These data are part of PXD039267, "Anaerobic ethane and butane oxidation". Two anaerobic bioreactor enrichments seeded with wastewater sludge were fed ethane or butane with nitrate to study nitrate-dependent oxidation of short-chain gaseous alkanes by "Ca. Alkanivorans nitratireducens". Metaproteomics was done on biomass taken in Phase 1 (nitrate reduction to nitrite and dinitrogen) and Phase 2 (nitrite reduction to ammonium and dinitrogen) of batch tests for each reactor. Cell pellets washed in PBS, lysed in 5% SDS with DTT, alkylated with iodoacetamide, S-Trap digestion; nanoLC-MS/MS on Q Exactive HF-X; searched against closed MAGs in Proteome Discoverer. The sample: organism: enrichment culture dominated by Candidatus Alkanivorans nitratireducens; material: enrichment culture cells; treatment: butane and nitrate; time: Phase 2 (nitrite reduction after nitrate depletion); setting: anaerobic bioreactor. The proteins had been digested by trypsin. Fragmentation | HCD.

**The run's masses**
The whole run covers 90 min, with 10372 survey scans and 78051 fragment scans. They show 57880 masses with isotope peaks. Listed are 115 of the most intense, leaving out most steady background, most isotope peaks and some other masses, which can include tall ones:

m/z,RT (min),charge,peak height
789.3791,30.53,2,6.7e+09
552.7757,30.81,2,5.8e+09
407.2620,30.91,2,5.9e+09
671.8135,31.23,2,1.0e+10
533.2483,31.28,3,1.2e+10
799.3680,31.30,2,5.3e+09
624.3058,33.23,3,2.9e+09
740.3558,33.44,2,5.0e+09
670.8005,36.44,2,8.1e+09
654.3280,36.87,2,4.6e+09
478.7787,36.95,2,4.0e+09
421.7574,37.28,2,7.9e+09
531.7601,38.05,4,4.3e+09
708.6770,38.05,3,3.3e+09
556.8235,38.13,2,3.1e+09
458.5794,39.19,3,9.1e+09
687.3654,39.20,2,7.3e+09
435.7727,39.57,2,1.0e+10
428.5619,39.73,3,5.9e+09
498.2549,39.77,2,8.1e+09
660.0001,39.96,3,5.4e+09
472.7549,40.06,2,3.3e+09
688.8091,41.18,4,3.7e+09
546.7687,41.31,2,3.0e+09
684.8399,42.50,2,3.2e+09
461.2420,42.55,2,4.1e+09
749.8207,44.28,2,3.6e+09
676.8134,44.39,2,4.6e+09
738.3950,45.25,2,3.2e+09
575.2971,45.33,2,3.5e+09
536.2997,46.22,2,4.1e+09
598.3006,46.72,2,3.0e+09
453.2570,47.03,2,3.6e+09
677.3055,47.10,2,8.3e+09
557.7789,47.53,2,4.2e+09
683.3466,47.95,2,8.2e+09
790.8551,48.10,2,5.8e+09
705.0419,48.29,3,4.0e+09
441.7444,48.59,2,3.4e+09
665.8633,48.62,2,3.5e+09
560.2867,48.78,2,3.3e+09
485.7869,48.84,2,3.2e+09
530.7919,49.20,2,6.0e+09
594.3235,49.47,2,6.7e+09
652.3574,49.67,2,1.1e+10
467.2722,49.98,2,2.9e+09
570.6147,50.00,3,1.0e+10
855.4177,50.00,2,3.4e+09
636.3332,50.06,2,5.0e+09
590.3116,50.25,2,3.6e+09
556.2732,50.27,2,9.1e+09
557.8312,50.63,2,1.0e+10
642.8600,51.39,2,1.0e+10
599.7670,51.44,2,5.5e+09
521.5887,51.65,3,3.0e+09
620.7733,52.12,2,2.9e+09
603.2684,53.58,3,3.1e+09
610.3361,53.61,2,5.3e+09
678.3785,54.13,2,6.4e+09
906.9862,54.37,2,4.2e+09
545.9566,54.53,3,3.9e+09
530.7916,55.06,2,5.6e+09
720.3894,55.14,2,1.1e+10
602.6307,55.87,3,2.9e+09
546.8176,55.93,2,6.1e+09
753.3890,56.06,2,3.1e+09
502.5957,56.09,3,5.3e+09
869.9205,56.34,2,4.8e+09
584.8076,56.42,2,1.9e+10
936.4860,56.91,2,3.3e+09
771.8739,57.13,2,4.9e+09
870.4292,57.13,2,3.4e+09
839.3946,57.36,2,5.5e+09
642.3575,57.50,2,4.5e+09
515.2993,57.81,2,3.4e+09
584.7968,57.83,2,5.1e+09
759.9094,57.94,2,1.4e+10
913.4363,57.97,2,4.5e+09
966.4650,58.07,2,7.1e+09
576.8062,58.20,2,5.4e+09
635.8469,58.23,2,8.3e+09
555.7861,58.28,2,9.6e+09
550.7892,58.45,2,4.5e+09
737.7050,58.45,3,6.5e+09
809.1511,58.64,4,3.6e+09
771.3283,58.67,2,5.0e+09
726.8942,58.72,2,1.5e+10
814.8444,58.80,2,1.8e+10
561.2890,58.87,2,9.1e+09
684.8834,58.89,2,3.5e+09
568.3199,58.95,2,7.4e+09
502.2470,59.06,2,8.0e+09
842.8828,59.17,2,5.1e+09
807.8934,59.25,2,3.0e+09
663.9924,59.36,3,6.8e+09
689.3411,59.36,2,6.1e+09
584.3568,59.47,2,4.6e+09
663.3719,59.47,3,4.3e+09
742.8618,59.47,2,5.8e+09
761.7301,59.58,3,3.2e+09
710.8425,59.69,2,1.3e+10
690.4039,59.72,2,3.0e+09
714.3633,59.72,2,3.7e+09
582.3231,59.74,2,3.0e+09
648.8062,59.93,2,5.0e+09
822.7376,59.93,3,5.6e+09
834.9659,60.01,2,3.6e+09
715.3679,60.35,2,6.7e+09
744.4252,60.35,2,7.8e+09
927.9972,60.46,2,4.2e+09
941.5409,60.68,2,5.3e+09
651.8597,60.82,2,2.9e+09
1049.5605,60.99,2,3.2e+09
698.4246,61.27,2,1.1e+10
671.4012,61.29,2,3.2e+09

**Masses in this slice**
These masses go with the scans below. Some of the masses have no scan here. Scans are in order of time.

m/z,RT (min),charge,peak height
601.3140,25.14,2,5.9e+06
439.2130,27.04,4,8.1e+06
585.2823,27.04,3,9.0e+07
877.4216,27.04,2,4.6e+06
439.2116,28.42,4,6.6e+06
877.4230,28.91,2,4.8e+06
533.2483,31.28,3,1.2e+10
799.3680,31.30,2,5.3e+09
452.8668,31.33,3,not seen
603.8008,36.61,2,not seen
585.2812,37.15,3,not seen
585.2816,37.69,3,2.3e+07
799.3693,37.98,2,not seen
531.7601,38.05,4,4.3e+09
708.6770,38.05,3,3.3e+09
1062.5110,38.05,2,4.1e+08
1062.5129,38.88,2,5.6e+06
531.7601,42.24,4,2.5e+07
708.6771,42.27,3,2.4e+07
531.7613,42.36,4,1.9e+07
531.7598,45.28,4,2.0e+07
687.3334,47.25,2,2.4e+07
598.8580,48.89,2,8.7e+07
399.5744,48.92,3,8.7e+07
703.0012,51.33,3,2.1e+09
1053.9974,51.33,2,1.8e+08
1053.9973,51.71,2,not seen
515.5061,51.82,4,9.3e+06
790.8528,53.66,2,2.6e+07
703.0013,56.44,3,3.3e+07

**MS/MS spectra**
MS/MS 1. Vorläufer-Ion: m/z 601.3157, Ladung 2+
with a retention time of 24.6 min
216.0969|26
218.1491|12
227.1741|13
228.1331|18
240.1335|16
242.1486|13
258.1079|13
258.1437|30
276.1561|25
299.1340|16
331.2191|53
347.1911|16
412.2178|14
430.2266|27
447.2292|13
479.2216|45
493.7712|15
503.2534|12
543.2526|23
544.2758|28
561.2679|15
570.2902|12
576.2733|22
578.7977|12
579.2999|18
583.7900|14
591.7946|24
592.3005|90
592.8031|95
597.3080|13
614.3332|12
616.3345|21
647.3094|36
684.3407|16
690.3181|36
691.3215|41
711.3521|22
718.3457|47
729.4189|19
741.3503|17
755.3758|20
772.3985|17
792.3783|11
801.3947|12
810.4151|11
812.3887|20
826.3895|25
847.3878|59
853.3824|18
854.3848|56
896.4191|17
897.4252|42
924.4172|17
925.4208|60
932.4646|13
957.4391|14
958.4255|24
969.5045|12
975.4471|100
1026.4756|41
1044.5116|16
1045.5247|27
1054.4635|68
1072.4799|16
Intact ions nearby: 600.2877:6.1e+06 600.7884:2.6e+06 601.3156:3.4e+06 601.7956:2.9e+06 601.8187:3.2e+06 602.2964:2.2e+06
Top hit: IIQEAAEQSGR, probability 90%
Peak identities: 227.1741 b2, 447.2292 y4, 479.2216 y9-H2O++, 576.2733 y5, 592.3005 prec-H2O++, 592.8031 prec-NH3++, 647.3094 y6, 718.3457 y7, 847.3878 y8, 957.4391 y9-H2O, 958.4255 y9-NH3, 975.4471 y9

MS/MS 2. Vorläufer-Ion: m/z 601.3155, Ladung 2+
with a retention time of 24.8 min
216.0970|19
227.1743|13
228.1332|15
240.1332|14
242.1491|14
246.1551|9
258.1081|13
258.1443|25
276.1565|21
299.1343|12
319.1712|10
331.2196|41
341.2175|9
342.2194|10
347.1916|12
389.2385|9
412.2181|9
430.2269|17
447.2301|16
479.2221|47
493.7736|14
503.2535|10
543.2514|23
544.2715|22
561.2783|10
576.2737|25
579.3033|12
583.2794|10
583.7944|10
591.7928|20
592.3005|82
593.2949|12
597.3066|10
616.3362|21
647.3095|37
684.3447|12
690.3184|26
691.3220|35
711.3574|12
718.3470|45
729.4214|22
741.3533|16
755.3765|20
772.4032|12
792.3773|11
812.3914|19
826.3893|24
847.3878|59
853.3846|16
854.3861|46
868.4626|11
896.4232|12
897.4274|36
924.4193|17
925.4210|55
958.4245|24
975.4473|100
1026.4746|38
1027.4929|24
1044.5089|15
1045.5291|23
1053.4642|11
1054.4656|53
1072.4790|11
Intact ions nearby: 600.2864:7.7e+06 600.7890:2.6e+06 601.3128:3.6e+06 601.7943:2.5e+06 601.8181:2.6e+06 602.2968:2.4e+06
The same precursor as scan 1 and at about the same time. Shared peaks include scan 1's b2, y4, y5, y6, y7, y8 and y9.
Top hit: IIQEAAEQSGR, probability 90%
Peak identities: 227.1743 b2, 319.1712 y3, 447.2301 y4, 479.2221 y9-H2O++, 576.2737 y5, 592.3005 prec-H2O++, 647.3095 y6, 718.3470 y7, 847.3878 y8, 958.4245 y9-NH3, 975.4473 y9

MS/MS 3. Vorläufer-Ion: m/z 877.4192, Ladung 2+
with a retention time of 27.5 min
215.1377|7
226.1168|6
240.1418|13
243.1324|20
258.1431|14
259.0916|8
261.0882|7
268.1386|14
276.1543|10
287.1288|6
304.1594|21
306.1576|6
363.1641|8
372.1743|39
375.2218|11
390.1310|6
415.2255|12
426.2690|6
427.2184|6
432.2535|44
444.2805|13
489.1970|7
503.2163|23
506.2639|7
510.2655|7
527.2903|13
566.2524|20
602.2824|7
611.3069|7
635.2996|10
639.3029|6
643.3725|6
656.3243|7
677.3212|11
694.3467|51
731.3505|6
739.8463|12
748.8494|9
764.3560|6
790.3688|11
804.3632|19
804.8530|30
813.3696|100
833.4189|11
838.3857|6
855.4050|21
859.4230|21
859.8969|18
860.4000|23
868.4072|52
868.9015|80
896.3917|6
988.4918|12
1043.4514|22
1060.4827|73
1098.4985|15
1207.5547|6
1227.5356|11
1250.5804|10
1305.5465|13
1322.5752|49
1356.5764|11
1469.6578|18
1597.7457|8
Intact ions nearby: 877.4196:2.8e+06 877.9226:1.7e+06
Top hit: RQIEETTSDFDREK, probability 99%
Peak identities: 215.1377 internal IE-CO, 243.1324 internal IE, 258.1431 y2-H2O, 259.0916 internal EE, 268.1386 b2-NH3, 276.1543 y2, 372.1743 internal IEE, 415.2255 y3-NH3, 432.2535 y3, 510.2655 b4-NH3, 527.2903 b4, 639.3029 b5-NH3, 656.3243 b5, 677.3212 y5-NH3, 694.3467 y5, 739.8463 b12++, 790.3688 y13-H2O++, 804.3632 b13++, 868.4072 prec-H2O++, 868.9015 prec-NH3++, 896.3917 y7, 1043.4514 b9-NH3, 1060.4827 b9, 1098.4985 y9, 1207.5547 b10, 1227.5356 y10, 1305.5465 b11-NH3, 1322.5752 b11, 1356.5764 y11, 1469.6578 y12, 1597.7457 y13

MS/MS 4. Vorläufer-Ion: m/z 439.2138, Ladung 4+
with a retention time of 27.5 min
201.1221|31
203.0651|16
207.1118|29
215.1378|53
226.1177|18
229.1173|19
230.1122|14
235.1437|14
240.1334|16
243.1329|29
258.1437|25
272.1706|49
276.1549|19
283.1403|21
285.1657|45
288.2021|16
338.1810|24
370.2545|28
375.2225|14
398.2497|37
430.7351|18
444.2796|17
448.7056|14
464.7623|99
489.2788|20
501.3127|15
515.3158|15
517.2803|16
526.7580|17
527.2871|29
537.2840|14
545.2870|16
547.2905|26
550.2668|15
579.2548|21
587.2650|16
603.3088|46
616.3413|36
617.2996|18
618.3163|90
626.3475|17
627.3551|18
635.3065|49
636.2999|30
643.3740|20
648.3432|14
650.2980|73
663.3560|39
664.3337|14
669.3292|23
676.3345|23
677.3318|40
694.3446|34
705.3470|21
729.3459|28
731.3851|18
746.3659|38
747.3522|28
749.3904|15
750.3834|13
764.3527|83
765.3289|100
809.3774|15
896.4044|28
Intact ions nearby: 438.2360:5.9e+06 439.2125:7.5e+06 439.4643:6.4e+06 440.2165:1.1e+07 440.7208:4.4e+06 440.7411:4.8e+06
The same neutral mass as scan 3, in a different charge state and at about the same time. The peaks in common include that scan's b4, y2, y5 and y7.
Top hit: RQIEETTSDFDREK, probability 99%
Peak identities: 258.1437 y2-H2O, 276.1549 y2, 285.1657 b2, 370.2545 a3, 398.2497 b3, 448.7056 y7++, 527.2871 b4, 547.2905 y4, 676.3345 y5-H2O, 677.3318 y5-NH3, 694.3446 y5, 809.3774 y6, 896.4044 y7

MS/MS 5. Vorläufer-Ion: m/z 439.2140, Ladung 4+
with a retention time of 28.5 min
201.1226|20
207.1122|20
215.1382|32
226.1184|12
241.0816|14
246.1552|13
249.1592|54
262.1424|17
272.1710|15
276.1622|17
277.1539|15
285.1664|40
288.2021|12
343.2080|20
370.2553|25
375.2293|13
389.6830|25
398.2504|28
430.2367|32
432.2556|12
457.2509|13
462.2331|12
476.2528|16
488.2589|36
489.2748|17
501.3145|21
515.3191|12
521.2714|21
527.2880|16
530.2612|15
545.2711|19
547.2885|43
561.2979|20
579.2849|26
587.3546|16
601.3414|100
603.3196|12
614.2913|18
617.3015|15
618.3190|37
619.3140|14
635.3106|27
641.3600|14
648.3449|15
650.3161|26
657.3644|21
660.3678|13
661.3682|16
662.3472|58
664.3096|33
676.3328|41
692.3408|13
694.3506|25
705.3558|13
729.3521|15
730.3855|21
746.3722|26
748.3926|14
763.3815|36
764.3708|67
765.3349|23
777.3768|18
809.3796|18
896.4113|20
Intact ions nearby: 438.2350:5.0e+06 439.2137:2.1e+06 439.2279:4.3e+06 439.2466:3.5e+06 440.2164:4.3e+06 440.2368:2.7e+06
The same precursor as scan 4. Shared peaks include scan 4's b2, b3, b4, y4, y5, y6 and y7.
Top hit: RQIEETTSDFDREK, probability 99%
Peak identities: 285.1664 b2, 370.2553 a3, 398.2504 b3, 432.2556 y3, 527.2880 b4, 530.2612 y4-NH3, 547.2885 y4, 694.3506 y5, 809.3796 y6, 896.4113 y7

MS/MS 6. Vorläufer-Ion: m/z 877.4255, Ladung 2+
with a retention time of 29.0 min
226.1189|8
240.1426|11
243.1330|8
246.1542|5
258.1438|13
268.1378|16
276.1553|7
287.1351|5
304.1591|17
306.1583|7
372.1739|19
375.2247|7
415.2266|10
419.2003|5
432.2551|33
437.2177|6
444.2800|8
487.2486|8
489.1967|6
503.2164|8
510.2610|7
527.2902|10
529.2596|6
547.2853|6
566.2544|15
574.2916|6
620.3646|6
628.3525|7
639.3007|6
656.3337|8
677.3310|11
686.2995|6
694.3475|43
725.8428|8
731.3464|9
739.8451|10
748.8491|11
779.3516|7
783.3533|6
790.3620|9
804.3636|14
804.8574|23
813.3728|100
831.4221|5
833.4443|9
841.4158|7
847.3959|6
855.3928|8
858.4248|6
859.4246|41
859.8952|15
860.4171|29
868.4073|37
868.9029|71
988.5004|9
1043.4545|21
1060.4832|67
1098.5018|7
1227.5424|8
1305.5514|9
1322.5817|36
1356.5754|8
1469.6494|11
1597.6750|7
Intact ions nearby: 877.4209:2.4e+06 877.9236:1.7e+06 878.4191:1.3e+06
The same neutral mass as scan 5, at another charge. The peaks in common include scan 5's b4, y3, y4 and y5.
Top hit: RQIEETTSDFDREK, probability 90%
Peak identities: 243.1330 internal IE, 258.1438 y2-H2O, 268.1378 b2-NH3, 276.1553 y2, 372.1739 internal IEE, 415.2266 y3-NH3, 419.2003 internal FDR, 432.2551 y3, 510.2610 b4-NH3, 527.2902 b4, 547.2853 y4, 639.3007 b5-NH3, 656.3337 b5, 677.3310 y5-NH3, 694.3475 y5, 739.8451 b12++, 790.3620 y13-H2O++, 804.3636 b13++, 858.4248 b7, 868.4073 prec-H2O++, 868.9029 prec-NH3++, 1043.4545 b9-NH3, 1060.4832 b9, 1098.5018 y9, 1227.5424 y10, 1305.5514 b11-NH3, 1322.5817 b11, 1356.5754 y11, 1469.6494 y12

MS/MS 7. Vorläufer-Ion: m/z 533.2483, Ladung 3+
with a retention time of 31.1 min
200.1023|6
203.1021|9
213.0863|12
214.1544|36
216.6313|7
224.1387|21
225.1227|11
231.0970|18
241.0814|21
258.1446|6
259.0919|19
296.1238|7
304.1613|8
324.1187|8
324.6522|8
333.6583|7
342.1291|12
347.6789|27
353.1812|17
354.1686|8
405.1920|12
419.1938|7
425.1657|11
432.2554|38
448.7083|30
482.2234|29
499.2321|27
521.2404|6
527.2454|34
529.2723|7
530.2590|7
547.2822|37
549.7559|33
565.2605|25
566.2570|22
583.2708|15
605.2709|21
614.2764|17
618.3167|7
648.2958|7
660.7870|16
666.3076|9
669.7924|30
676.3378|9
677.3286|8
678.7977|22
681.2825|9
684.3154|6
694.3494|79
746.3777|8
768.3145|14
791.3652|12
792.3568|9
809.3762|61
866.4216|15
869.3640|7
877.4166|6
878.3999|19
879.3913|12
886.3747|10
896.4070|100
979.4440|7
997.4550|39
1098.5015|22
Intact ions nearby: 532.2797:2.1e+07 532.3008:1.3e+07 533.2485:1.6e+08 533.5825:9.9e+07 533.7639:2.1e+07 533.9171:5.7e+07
Against scan 3, the neutral mass is about 156.10 Da lighter. The peaks in common include that scan's y3, y5, y7 and y9.
Top hit: QIEETTSDFDREK, probability 99%
Peak identities: 203.1021 internal TT, 213.0863 internal ET-H2O, 214.1544 a2, 216.6313 y3++, 224.1387 b2-H2O, 225.1227 b2-NH3, 231.0970 internal ET, 241.0814 internal EE-H2O, 258.1446 y2-H2O, 259.0919 internal EE, 347.6789 y5++, 353.1812 b3-H2O, 354.1686 b3-NH3, 405.1920 y6++, 432.2554 y3, 448.7083 y7++, 482.2234 b4-H2O, 499.2321 y8++, 527.2454 prec-H2O+++, 529.2723 y4-H2O, 530.2590 y4-NH3, 547.2822 y4, 549.7559 y9++, 583.2708 b5-H2O, 605.2709 y10-H2O++, 614.2764 y10++, 669.7924 y11-H2O++, 676.3378 y5-H2O, 677.3286 y5-NH3, 678.7977 y11++, 684.3154 b6-H2O, 694.3494 y5, 791.3652 y6-H2O, 792.3568 y6-NH3, 809.3762 y6, 878.3999 y7-H2O, 886.3747 b8-H2O, 896.4070 y7, 979.4440 y8-H2O, 997.4550 y8, 1098.5015 y9

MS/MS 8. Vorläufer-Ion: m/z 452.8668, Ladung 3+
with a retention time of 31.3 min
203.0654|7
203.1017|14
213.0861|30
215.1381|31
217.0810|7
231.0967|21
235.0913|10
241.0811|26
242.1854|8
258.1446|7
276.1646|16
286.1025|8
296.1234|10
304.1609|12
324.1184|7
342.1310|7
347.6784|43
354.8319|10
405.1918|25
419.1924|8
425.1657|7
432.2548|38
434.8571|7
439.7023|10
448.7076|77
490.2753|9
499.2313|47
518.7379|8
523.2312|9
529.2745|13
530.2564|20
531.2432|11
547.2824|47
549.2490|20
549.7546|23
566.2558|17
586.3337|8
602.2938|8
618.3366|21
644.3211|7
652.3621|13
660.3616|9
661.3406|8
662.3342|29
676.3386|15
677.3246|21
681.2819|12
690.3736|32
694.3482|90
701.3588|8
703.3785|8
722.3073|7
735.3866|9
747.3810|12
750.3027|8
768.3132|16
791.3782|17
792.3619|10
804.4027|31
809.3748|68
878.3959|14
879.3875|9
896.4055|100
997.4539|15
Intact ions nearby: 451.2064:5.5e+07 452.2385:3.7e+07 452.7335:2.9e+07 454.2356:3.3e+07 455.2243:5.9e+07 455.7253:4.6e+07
Compared with scan 7, the neutral mass is about 241.14 Da lighter. Shared peaks include that scan's y5++, y6, y6++, y7, y7++, y8, y8++ and y9++.
Top hit: EETTSDFDREK, probability 99%
Peak identities: 203.0654 internal SD, 203.1017 internal TT, 231.0967 a2, 241.0811 b2-H2O, 258.1446 y2-H2O, 342.1310 b3-H2O, 347.6784 y5++, 405.1918 y6++, 432.2548 y3, 439.7023 y7-H2O++, 448.7076 y7++, 499.2313 y8++, 529.2745 y4-H2O, 530.2564 y4-NH3, 547.2824 y4, 549.7546 y9++, 676.3386 y5-H2O, 677.3246 y5-NH3, 694.3482 y5, 809.3748 y6, 878.3959 y7-H2O, 879.3875 y7-NH3, 896.4055 y7, 997.4539 y8

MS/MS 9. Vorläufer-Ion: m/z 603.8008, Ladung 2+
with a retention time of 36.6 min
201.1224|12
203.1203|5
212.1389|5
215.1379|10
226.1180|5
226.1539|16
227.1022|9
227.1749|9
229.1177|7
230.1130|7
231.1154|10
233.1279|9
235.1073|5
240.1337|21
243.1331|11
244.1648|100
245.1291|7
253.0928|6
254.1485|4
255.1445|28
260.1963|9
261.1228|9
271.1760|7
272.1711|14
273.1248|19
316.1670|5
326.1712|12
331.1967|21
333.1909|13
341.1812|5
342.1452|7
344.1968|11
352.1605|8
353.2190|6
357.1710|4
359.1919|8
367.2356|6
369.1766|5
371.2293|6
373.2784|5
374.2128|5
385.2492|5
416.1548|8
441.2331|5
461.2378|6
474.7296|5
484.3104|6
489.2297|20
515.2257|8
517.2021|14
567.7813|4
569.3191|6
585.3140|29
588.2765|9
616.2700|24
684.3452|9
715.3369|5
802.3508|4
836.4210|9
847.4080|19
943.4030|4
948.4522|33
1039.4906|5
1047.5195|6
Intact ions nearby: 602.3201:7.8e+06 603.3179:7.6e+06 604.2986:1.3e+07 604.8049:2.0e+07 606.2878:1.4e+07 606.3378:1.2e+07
Top hit: ASVTYDHVWK via the M+1 peak, probability 99%
Peak identities: 240.1337 b3-H2O, 316.1670 y2-NH3, 331.1967 a4, 333.1909 y2, 341.1812 b4-H2O, 359.1919 b4, 474.7296 y7++, 567.7813 y9++, 569.3191 y4, 684.3452 y5, 847.4080 y6, 948.4522 y7, 1047.5195 y8

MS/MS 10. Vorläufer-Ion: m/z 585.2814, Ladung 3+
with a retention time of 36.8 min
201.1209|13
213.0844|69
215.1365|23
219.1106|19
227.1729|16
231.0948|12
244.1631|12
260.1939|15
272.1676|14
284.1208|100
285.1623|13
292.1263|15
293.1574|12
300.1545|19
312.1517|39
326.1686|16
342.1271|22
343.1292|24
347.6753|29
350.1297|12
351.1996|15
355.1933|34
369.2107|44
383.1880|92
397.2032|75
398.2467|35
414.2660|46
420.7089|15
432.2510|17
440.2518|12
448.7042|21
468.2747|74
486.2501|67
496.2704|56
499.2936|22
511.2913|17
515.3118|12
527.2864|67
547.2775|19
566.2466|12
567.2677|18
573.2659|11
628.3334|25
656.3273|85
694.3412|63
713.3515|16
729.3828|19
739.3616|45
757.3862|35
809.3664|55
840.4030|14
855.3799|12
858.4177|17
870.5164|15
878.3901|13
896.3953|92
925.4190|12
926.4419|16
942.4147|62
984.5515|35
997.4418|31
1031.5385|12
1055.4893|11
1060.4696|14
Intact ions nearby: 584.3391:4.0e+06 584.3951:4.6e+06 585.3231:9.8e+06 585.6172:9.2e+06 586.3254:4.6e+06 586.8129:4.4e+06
Same neutral mass as scan 3, at another charge, but 9 min later. Recurring here: scan 3's b4, b5, b9, y3, y5 and y7.
Top hit: RQIEETTSDFDREK, probability 99%
Peak identities: 285.1623 b2, 347.6753 y5++, 350.1297 internal SDF, 398.2467 b3, 420.7089 b7-H2O++, 432.2510 y3, 448.7042 y7++, 499.2936 a4, 527.2864 b4, 547.2775 y4, 628.3334 a5, 656.3273 b5, 694.3412 y5, 729.3828 a6, 739.3616 b6-H2O, 757.3862 b6, 809.3664 y6, 840.4030 b7-H2O, 858.4177 b7, 878.3901 y7-H2O, 896.3953 y7, 997.4418 y8, 1060.4696 b9

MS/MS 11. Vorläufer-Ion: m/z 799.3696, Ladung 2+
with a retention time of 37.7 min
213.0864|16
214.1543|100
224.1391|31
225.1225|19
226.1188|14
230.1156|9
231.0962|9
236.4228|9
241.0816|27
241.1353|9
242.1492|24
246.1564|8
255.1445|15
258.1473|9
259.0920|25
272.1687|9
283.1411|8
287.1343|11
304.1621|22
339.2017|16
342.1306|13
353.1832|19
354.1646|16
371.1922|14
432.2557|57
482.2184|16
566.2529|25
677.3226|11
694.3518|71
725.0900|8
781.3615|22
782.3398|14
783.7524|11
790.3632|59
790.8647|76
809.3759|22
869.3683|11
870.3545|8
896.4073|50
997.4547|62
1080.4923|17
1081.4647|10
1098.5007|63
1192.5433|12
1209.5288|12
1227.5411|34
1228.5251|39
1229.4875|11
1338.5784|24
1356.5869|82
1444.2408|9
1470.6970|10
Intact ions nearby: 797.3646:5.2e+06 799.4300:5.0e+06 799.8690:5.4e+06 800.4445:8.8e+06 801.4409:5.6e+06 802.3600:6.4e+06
The same neutral mass as scan 7, at another charge, but 7 min later. Recurring here: that scan's y3, y5, y6, y7, y8 and y9.
Top hit: QIEETTSDFDREK, probability 99%
Peak identities: 213.0864 internal ET-H2O, 214.1543 a2, 224.1391 b2-H2O, 225.1225 b2-NH3, 231.0962 internal ET, 241.0816 internal EE-H2O, 242.1492 b2, 258.1473 y2-H2O, 259.0920 internal EE, 353.1832 b3-H2O, 354.1646 b3-NH3, 371.1922 b3, 432.2557 y3, 482.2184 b4-H2O, 677.3226 y5-NH3, 694.3518 y5, 790.3632 prec-H2O++, 790.8647 prec-H2O++ M+1, 809.3759 y6, 896.4073 y7, 997.4547 y8, 1080.4923 y9-H2O, 1098.5007 y9, 1209.5288 y10-H2O, 1227.5411 y10, 1338.5784 y11-H2O, 1356.5869 y11

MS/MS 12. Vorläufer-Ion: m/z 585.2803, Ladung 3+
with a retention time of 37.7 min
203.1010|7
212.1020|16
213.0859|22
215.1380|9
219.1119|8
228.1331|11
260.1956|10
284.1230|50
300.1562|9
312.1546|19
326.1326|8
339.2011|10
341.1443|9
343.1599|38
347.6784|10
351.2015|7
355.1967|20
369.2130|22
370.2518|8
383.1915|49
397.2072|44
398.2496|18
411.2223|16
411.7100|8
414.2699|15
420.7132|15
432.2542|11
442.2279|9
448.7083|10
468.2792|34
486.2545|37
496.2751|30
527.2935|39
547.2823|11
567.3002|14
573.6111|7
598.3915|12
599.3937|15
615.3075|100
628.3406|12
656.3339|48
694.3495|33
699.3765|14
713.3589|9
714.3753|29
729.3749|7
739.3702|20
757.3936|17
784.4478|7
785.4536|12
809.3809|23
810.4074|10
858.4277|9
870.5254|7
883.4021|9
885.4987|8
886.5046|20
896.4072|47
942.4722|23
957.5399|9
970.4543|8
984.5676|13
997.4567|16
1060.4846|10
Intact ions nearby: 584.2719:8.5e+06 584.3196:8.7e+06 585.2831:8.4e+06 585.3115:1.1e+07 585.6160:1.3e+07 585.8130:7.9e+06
Same precursor as scan 10. The peaks in common include scan 10's y3, y4, y5, y5++, y6, y7, y7++ and y8.
Top hit: RQIEETTSDFDREK, probability 99%
Peak identities: 347.6784 y5++, 370.2518 a3, 398.2496 b3, 420.7132 b7-H2O++, 432.2542 y3, 448.7083 y7++, 527.2935 b4, 547.2823 y4, 628.3406 a5, 656.3339 b5, 694.3495 y5, 739.3702 b6-H2O, 809.3809 y6, 858.4277 b7, 896.4072 y7, 997.4567 y8, 1060.4846 b9

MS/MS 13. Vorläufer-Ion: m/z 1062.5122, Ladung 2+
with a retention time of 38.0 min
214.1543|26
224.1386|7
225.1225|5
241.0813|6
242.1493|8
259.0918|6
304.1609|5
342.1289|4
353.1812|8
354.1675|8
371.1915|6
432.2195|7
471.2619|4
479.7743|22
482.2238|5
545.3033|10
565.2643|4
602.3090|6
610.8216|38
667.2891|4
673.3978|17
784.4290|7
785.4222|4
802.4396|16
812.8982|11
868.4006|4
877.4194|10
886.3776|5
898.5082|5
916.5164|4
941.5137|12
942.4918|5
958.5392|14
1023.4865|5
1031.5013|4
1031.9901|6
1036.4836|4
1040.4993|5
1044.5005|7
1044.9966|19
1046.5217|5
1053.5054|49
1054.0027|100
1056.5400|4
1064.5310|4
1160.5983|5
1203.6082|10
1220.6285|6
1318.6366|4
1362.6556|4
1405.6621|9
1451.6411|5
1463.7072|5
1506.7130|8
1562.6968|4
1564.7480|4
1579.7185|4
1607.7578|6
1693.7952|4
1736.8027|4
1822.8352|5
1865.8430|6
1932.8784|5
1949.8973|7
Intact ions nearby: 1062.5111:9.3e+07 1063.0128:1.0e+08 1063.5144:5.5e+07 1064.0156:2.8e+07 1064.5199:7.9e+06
Relative to scan 11, this peptide measures about 526.29 Da heavier. Recurring here: scan 11's b2 and b3. Moved by the same mass: that scan's y3 to 958.5392 (y7 here), y5 to 1220.6285 (y9 here).
Top hit: QIEETTSDFDREKLQER, probability 99%
Peak identities: 214.1543 a2, 224.1386 b2-H2O, 225.1225 b2-NH3, 241.0813 internal EE-H2O, 242.1493 b2, 259.0918 internal EE, 304.1609 y2, 353.1812 b3-H2O, 354.1675 b3-NH3, 371.1915 b3, 432.2195 y3, 482.2238 b4-H2O, 545.3033 y4, 602.3090 y9-NH3++, 610.8216 y9++, 673.3978 y5, 784.4290 y6-H2O, 802.4396 y6, 812.8982 y13++, 877.4194 y14++, 886.3776 b8-H2O, 941.5137 y7-NH3, 958.5392 y7, 1053.5054 prec-H2O++, 1054.0027 prec-NH3++, 1056.5400 y8-NH3, 1203.6082 y9-NH3, 1220.6285 y9, 1318.6366 y10-NH3, 1405.6621 y11-NH3, 1506.7130 y12-NH3, 1562.6968 b13-NH3, 1579.7185 b13, 1607.7578 y13-NH3, 1736.8027 y14-NH3, 1865.8430 y15-NH3, 1932.8784 b16-NH3, 1949.8973 b16

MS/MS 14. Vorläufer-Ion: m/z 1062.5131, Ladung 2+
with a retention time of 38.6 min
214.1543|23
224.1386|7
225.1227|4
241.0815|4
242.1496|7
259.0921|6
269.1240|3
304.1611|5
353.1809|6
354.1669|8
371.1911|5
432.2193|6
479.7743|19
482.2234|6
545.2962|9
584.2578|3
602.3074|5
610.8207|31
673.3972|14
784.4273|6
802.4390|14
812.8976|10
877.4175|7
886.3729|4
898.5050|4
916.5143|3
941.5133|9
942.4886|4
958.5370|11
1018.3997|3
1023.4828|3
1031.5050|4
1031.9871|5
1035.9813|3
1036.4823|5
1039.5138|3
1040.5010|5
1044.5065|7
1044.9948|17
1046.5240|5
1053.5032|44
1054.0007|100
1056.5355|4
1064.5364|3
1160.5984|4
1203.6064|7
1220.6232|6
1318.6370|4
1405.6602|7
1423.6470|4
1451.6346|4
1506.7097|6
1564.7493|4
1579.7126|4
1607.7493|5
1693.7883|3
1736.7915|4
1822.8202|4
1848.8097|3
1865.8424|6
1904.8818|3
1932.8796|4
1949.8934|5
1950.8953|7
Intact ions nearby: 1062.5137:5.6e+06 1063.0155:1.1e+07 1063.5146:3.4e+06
Same precursor as scan 13. Shared peaks include that scan's y4, y5, y6, y7, y9, y9++, y13++ and y14++.
Top hit: QIEETTSDFDREKLQER, probability 99%
Peak identities: 214.1543 a2, 224.1386 b2-H2O, 225.1227 b2-NH3, 241.0815 internal EE-H2O, 242.1496 b2, 259.0921 internal EE, 304.1611 y2, 353.1809 b3-H2O, 354.1669 b3-NH3, 371.1911 b3, 432.2193 y3, 482.2234 b4-H2O, 545.2962 y4, 584.2578 b5-NH3, 602.3074 y9-NH3++, 610.8207 y9++, 673.3972 y5, 784.4273 y6-H2O, 802.4390 y6, 812.8976 y13++, 877.4175 y14++, 886.3729 b8-H2O, 941.5133 y7-NH3, 958.5370 y7, 1053.5032 prec-H2O++, 1054.0007 prec-NH3++, 1056.5355 y8-NH3, 1203.6064 y9-NH3, 1220.6232 y9, 1318.6370 y10-NH3, 1405.6602 y11-NH3, 1451.6346 b12, 1506.7097 y12-NH3, 1579.7126 b13, 1607.7493 y13-NH3, 1736.7915 y14-NH3, 1865.8424 y15-NH3, 1932.8796 b16-NH3, 1949.8934 b16, 1950.8953 b16 M+1

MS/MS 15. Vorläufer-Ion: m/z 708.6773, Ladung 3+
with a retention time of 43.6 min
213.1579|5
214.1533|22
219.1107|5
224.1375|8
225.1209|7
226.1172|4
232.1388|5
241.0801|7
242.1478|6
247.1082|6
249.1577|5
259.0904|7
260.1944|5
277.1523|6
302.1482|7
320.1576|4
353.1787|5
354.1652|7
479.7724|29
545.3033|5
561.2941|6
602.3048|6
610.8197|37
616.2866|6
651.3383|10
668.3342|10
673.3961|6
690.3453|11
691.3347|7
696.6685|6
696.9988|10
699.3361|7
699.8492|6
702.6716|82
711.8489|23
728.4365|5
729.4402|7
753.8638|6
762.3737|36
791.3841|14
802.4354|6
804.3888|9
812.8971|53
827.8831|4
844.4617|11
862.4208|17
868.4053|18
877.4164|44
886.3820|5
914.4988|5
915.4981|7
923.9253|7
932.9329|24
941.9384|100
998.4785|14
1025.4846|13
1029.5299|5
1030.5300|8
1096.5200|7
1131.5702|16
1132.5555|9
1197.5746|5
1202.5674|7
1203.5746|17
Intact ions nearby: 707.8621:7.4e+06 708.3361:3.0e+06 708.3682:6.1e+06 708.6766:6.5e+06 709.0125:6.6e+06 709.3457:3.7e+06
Same neutral mass as scan 13, at another charge, but 6 min later. Shared peaks include that scan's b2, y4, y5, y6, y9++, y13++ and y14++.
Top hit: QIEETTSDFDREKLQER, probability 99%
Peak identities: 214.1533 a2, 224.1375 b2-H2O, 225.1209 b2-NH3, 241.0801 internal EE-H2O, 242.1478 b2, 259.0904 internal EE, 353.1787 b3-H2O, 354.1652 b3-NH3, 479.7724 y7++, 545.3033 y4, 602.3048 y9-NH3++, 610.8197 y9++, 668.3342 y10++, 673.3961 y5, 702.6716 prec-H2O+++, 711.8489 y11++, 753.8638 y12-NH3++, 762.3737 y12++, 802.4354 y6, 804.3888 y13-NH3++, 812.8971 y13++, 868.4053 y14-H2O++, 877.4164 y14++, 886.3820 b8-H2O, 932.9329 y15-H2O++, 941.9384 y15++, 998.4785 y16++

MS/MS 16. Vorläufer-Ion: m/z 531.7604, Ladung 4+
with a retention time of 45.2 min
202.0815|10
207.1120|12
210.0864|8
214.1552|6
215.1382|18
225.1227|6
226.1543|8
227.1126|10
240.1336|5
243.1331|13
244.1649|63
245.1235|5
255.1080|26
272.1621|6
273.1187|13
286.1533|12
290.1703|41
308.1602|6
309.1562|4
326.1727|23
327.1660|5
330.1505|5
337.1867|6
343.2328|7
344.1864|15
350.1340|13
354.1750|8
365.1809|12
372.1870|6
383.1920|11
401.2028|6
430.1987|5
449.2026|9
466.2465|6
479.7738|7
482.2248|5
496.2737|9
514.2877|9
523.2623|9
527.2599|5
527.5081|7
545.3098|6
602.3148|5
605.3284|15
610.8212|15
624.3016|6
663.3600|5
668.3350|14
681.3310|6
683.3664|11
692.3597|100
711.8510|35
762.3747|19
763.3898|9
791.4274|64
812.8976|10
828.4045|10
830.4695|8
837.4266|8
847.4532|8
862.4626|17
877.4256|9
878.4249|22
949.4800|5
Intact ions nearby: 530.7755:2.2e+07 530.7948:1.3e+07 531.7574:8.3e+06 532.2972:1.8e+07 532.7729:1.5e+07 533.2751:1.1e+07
The same neutral mass as scan 14, at another charge, but 7 min later. Shared peaks include that scan's y9++, y13++ and y14++.
Top hit: QIEETTSDFDREKLQER, probability 99%
Peak identities: 214.1552 a2, 225.1227 b2-NH3, 286.1533 y2-H2O, 479.7738 y7++, 482.2248 b4-H2O, 527.2599 prec-H2O++++, 527.5081 prec-NH3++++, 610.8212 y9++, 668.3350 y10++, 711.8510 y11++, 762.3747 y12++, 812.8976 y13++, 877.4256 y14++

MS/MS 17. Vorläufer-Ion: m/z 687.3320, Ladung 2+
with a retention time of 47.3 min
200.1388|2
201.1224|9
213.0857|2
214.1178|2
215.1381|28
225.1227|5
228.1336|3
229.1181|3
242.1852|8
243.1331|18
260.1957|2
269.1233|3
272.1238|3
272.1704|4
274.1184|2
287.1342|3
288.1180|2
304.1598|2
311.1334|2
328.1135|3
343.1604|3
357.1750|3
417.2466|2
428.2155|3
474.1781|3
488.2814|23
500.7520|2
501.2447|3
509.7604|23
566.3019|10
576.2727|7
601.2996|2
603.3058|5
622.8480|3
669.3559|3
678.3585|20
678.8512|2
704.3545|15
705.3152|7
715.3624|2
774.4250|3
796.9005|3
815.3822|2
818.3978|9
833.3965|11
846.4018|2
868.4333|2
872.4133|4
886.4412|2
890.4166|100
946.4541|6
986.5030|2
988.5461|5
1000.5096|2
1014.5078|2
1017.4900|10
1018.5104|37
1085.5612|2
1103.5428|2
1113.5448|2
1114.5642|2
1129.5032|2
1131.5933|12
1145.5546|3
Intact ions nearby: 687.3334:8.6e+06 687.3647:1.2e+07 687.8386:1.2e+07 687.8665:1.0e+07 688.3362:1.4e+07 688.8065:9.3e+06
Top hit: DLQAQLEGTENR, probability 90%
Peak identities: 201.1224 a2, 229.1181 b2, 357.1750 b3, 428.2155 b4, 501.2447 y4-H2O, 576.2727 y5, 669.3559 b6, 705.3152 y6, 818.3978 y7, 946.4541 y8, 1017.4900 y9, 1145.5546 y10

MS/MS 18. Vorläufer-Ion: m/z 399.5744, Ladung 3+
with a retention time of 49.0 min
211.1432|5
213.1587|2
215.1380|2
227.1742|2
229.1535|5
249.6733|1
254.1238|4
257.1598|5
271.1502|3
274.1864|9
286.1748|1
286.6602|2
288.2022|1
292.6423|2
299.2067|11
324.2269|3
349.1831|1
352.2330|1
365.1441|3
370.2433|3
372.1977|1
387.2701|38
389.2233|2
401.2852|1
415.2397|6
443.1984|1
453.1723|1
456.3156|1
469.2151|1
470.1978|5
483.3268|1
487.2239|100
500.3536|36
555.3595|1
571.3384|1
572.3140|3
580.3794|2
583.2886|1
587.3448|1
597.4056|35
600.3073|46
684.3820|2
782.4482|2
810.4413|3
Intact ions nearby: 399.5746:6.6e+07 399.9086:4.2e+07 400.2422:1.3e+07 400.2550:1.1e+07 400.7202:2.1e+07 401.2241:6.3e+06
Top hit: GGQMILPLVIR, probability 90%
Peak identities: 211.1432 internal LP, 213.1587 internal LV, 227.1742 internal IL, 288.2022 y2, 299.2067 y5++, 324.2269 internal ILP, 370.2433 y3-NH3, 387.2701 y3, 483.3268 y4-NH3, 500.3536 y4, 580.3794 y5-NH3, 583.2886 b6-NH3, 597.4056 y5

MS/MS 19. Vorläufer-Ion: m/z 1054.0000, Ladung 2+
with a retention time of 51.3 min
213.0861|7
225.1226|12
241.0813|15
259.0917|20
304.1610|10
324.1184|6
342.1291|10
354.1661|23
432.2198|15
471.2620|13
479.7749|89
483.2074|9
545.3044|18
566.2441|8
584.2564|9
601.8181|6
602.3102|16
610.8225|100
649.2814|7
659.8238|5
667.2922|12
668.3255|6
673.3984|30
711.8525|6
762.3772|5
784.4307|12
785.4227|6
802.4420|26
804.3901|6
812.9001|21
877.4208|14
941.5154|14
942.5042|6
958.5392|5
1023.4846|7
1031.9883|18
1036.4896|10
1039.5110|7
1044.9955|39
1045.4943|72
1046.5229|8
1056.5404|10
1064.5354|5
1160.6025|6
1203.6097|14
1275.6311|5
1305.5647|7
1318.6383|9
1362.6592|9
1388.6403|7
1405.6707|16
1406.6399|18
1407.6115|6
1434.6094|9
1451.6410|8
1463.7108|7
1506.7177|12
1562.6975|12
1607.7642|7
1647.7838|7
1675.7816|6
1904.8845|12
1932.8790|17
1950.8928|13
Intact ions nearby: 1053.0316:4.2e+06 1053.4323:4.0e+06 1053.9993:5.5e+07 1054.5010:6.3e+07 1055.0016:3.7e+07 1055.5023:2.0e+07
Compared with scan 13, this peptide measures about 17.02 Da lighter. The peaks in common include scan 13's y3, y4, y5, y6, y7, y9++, y13++ and y14++. Shifted by that mass: that scan's b2 to 225.1226, b3 to 354.1661, b13 to 1562.6975, b16 to 1932.8790.
Top hit: [-17.0265]-QIEETTSDFDREKLQER, probability 99%
Peak identities: 225.1226 b2, 241.0813 internal EE-H2O, 259.0917 internal EE, 304.1610 y2, 354.1661 b3, 432.2198 y3, 483.2074 b4, 545.3044 y4, 566.2441 b5-H2O, 584.2564 b5, 601.8181 y9-H2O++, 602.3102 y9-NH3++, 610.8225 y9++, 659.8238 y10-NH3++, 667.2922 b6-H2O, 673.3984 y5, 711.8525 y11++, 762.3772 y12++, 784.4307 y6-H2O, 785.4227 y6-NH3, 802.4420 y6, 804.3901 y13-NH3++, 812.9001 y13++, 877.4208 y14++, 941.5154 y7-NH3, 958.5392 y7, 1044.9955 prec-H2O++, 1045.4943 prec-NH3++, 1056.5404 y8-NH3, 1203.6097 y9-NH3, 1305.5647 b11, 1318.6383 y10-NH3, 1405.6707 y11-NH3, 1434.6094 b12, 1506.7177 y12-NH3, 1562.6975 b13, 1607.7642 y13-NH3, 1647.7838 a14, 1675.7816 b14, 1904.8845 a16, 1932.8790 b16

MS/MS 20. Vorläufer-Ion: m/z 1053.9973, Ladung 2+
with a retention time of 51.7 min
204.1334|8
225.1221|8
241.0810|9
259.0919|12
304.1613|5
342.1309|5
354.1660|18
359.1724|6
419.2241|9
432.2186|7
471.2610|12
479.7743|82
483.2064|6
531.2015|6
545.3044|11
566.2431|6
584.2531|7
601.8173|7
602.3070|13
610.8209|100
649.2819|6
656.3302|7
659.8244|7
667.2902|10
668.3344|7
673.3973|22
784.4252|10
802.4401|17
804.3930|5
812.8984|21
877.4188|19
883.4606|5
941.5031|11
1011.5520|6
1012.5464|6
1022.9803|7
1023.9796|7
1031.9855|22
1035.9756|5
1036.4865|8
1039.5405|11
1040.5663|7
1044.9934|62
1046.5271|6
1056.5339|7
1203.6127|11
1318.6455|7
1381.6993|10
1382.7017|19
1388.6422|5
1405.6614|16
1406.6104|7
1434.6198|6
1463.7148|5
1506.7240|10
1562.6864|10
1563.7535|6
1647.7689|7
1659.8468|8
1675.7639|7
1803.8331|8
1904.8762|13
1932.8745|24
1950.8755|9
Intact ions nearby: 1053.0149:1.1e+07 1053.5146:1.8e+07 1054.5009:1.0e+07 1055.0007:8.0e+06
Same precursor as scan 19 and at about the same time. The peaks in common include that scan's y2, y3, y4, y5, y6, y9++, y13++ and y14++.
Top hit: [-17.0265]-QIEETTSDFDREKLQER, probability 99%
Peak identities: 225.1221 b2, 241.0810 internal EE-H2O, 259.0919 internal EE, 304.1613 y2, 354.1660 b3, 432.2186 y3, 483.2064 b4, 545.3044 y4, 566.2431 b5-H2O, 584.2531 b5, 601.8173 y9-H2O++, 602.3070 y9-NH3++, 610.8209 y9++, 659.8244 y10-NH3++, 667.2902 b6-H2O, 668.3344 y10++, 673.3973 y5, 784.4252 y6-H2O, 802.4401 y6, 812.8984 y13++, 877.4188 y14++, 1044.9934 prec-H2O++, 1056.5339 y8-NH3, 1203.6127 y9-NH3, 1318.6455 y10-NH3, 1405.6614 y11-NH3, 1506.7240 y12-NH3, 1562.6864 b13, 1675.7639 b14, 1803.8331 b15, 1904.8762 a16, 1932.8745 b16

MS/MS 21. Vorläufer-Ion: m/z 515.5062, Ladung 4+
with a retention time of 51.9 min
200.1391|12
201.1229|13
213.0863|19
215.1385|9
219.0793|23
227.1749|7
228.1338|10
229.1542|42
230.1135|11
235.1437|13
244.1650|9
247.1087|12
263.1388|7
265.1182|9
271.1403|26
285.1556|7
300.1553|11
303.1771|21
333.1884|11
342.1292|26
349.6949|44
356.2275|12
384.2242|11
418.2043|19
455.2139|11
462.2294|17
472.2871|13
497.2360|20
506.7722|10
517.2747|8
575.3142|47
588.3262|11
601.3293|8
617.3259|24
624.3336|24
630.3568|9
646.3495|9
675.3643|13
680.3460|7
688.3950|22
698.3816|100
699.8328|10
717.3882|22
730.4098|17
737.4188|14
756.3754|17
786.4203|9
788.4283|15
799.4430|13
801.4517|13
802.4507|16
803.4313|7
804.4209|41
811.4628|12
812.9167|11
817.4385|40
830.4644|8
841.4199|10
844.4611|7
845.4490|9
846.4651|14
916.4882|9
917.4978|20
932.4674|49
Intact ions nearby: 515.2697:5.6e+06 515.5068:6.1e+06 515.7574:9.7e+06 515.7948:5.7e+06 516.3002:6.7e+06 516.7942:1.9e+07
Top hit: GDYVILDKDDHASIVDGAR, probability 99%
Peak identities: 303.1771 y3, 418.2043 y4, 517.2747 y5, 630.3568 y6, 699.8328 y13++, 717.3882 y7, 756.3754 y14++, 788.4283 y8, 812.9167 y15++

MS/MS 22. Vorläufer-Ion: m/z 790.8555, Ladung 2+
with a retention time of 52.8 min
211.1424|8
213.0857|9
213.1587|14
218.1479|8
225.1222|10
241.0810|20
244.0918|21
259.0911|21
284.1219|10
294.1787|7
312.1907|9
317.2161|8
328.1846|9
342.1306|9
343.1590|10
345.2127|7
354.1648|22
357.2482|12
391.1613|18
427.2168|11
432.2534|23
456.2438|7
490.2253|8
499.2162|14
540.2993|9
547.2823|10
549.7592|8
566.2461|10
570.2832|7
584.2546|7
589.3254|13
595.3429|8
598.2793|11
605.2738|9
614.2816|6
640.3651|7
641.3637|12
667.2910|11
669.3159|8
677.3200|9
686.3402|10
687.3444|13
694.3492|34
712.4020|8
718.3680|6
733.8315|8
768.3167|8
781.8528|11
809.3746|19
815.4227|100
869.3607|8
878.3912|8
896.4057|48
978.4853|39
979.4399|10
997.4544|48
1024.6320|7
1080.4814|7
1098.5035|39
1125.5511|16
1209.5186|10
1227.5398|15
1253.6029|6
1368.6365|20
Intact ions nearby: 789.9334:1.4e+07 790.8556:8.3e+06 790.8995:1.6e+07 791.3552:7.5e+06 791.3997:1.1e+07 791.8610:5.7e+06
Compared with scan 7, the neutral mass is about 17.03 Da lighter. Recurring here: that scan's y4, y5, y6, y7, y8, y9, y9++ and y10++.
Top hit: [-17.0265]-QIEETTSDFDREK, probability 99%
Peak identities: 225.1222 b2, 241.0810 internal EE-H2O, 259.0911 internal EE, 354.1648 b3, 432.2534 y3, 490.2253 y8-H2O++, 547.2823 y4, 549.7592 y9++, 566.2461 b5-H2O, 584.2546 b5, 605.2738 y10-H2O++, 614.2816 y10++, 667.2910 b6-H2O, 677.3200 y5-NH3, 694.3492 y5, 781.8528 prec-H2O++, 809.3746 y6, 878.3912 y7-H2O, 896.4057 y7, 979.4399 y8-H2O, 997.4544 y8, 1080.4814 y9-H2O, 1098.5035 y9, 1227.5398 y10

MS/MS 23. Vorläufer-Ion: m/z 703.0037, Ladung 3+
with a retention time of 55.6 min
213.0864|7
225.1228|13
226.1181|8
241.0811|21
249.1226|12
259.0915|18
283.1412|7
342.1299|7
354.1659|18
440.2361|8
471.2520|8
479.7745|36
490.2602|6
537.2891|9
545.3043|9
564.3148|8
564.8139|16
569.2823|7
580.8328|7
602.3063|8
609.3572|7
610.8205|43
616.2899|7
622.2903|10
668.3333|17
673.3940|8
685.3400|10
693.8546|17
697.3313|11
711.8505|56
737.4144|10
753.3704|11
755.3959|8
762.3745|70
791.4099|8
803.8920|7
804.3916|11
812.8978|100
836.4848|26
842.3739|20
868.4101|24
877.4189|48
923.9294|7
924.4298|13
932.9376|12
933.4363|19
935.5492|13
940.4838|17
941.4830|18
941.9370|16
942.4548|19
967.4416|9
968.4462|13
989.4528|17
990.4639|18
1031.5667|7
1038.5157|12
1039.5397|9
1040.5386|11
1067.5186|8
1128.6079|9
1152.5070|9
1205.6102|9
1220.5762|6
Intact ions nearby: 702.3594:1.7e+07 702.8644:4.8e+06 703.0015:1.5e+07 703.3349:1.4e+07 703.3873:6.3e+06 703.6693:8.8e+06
The same neutral mass as scan 19, in a different charge state, but 4 min later. The peaks in common include scan 19's b3, y4, y5, y9++, y11++, y12++, y13++ and y14++.
Top hit: [-17.0265]-QIEETTSDFDREKLQER, probability 99%
Peak identities: 225.1228 b2, 241.0811 internal EE-H2O, 259.0915 internal EE, 354.1659 b3, 479.7745 y7++, 537.2891 y8++, 545.3043 y4, 602.3063 y9-NH3++, 610.8205 y9++, 668.3333 y10++, 673.3940 y5, 697.3313 prec-NH3+++, 711.8505 y11++, 753.3704 y12-H2O++, 762.3745 y12++, 803.8920 y13-H2O++, 804.3916 y13-NH3++, 812.8978 y13++, 868.4101 y14-H2O++, 877.4189 y14++, 932.9376 y15-H2O++, 933.4363 y15-NH3++, 941.9370 y15++

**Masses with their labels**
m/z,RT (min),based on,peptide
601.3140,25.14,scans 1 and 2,IIQEAAEQSGR
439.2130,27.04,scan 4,RQIEETTSDFDREK
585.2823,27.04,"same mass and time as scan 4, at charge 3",RQIEETTSDFDREK
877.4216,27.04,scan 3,RQIEETTSDFDREK
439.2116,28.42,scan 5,RQIEETTSDFDREK
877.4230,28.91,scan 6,RQIEETTSDFDREK
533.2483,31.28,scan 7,QIEETTSDFDREK
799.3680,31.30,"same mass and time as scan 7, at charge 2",QIEETTSDFDREK
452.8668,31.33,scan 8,EETTSDFDREK
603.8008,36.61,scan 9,ASVTYDHVWK via the M+1 peak
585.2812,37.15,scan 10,RQIEETTSDFDREK
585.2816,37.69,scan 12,RQIEETTSDFDREK
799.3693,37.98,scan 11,QIEETTSDFDREK
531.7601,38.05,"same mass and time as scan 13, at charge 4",QIEETTSDFDREKLQER
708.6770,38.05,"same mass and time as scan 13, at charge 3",QIEETTSDFDREKLQER
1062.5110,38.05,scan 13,QIEETTSDFDREKLQER
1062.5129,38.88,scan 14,QIEETTSDFDREKLQER
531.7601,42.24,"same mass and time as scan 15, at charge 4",QIEETTSDFDREKLQER
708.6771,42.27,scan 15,QIEETTSDFDREKLQER
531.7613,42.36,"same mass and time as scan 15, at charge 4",QIEETTSDFDREKLQER
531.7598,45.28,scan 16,QIEETTSDFDREKLQER
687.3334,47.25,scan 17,DLQAQLEGTENR
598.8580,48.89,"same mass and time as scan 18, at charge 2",GGQMILPLVIR
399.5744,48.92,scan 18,GGQMILPLVIR
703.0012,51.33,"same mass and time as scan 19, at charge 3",[-17.0265]-QIEETTSDFDREKLQER
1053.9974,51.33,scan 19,[-17.0265]-QIEETTSDFDREKLQER
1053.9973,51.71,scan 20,[-17.0265]-QIEETTSDFDREKLQER
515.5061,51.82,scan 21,GDYVILDKDDHASIVDGAR
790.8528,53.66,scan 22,[-17.0265]-QIEETTSDFDREK
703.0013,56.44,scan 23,[-17.0265]-QIEETTSDFDREKLQER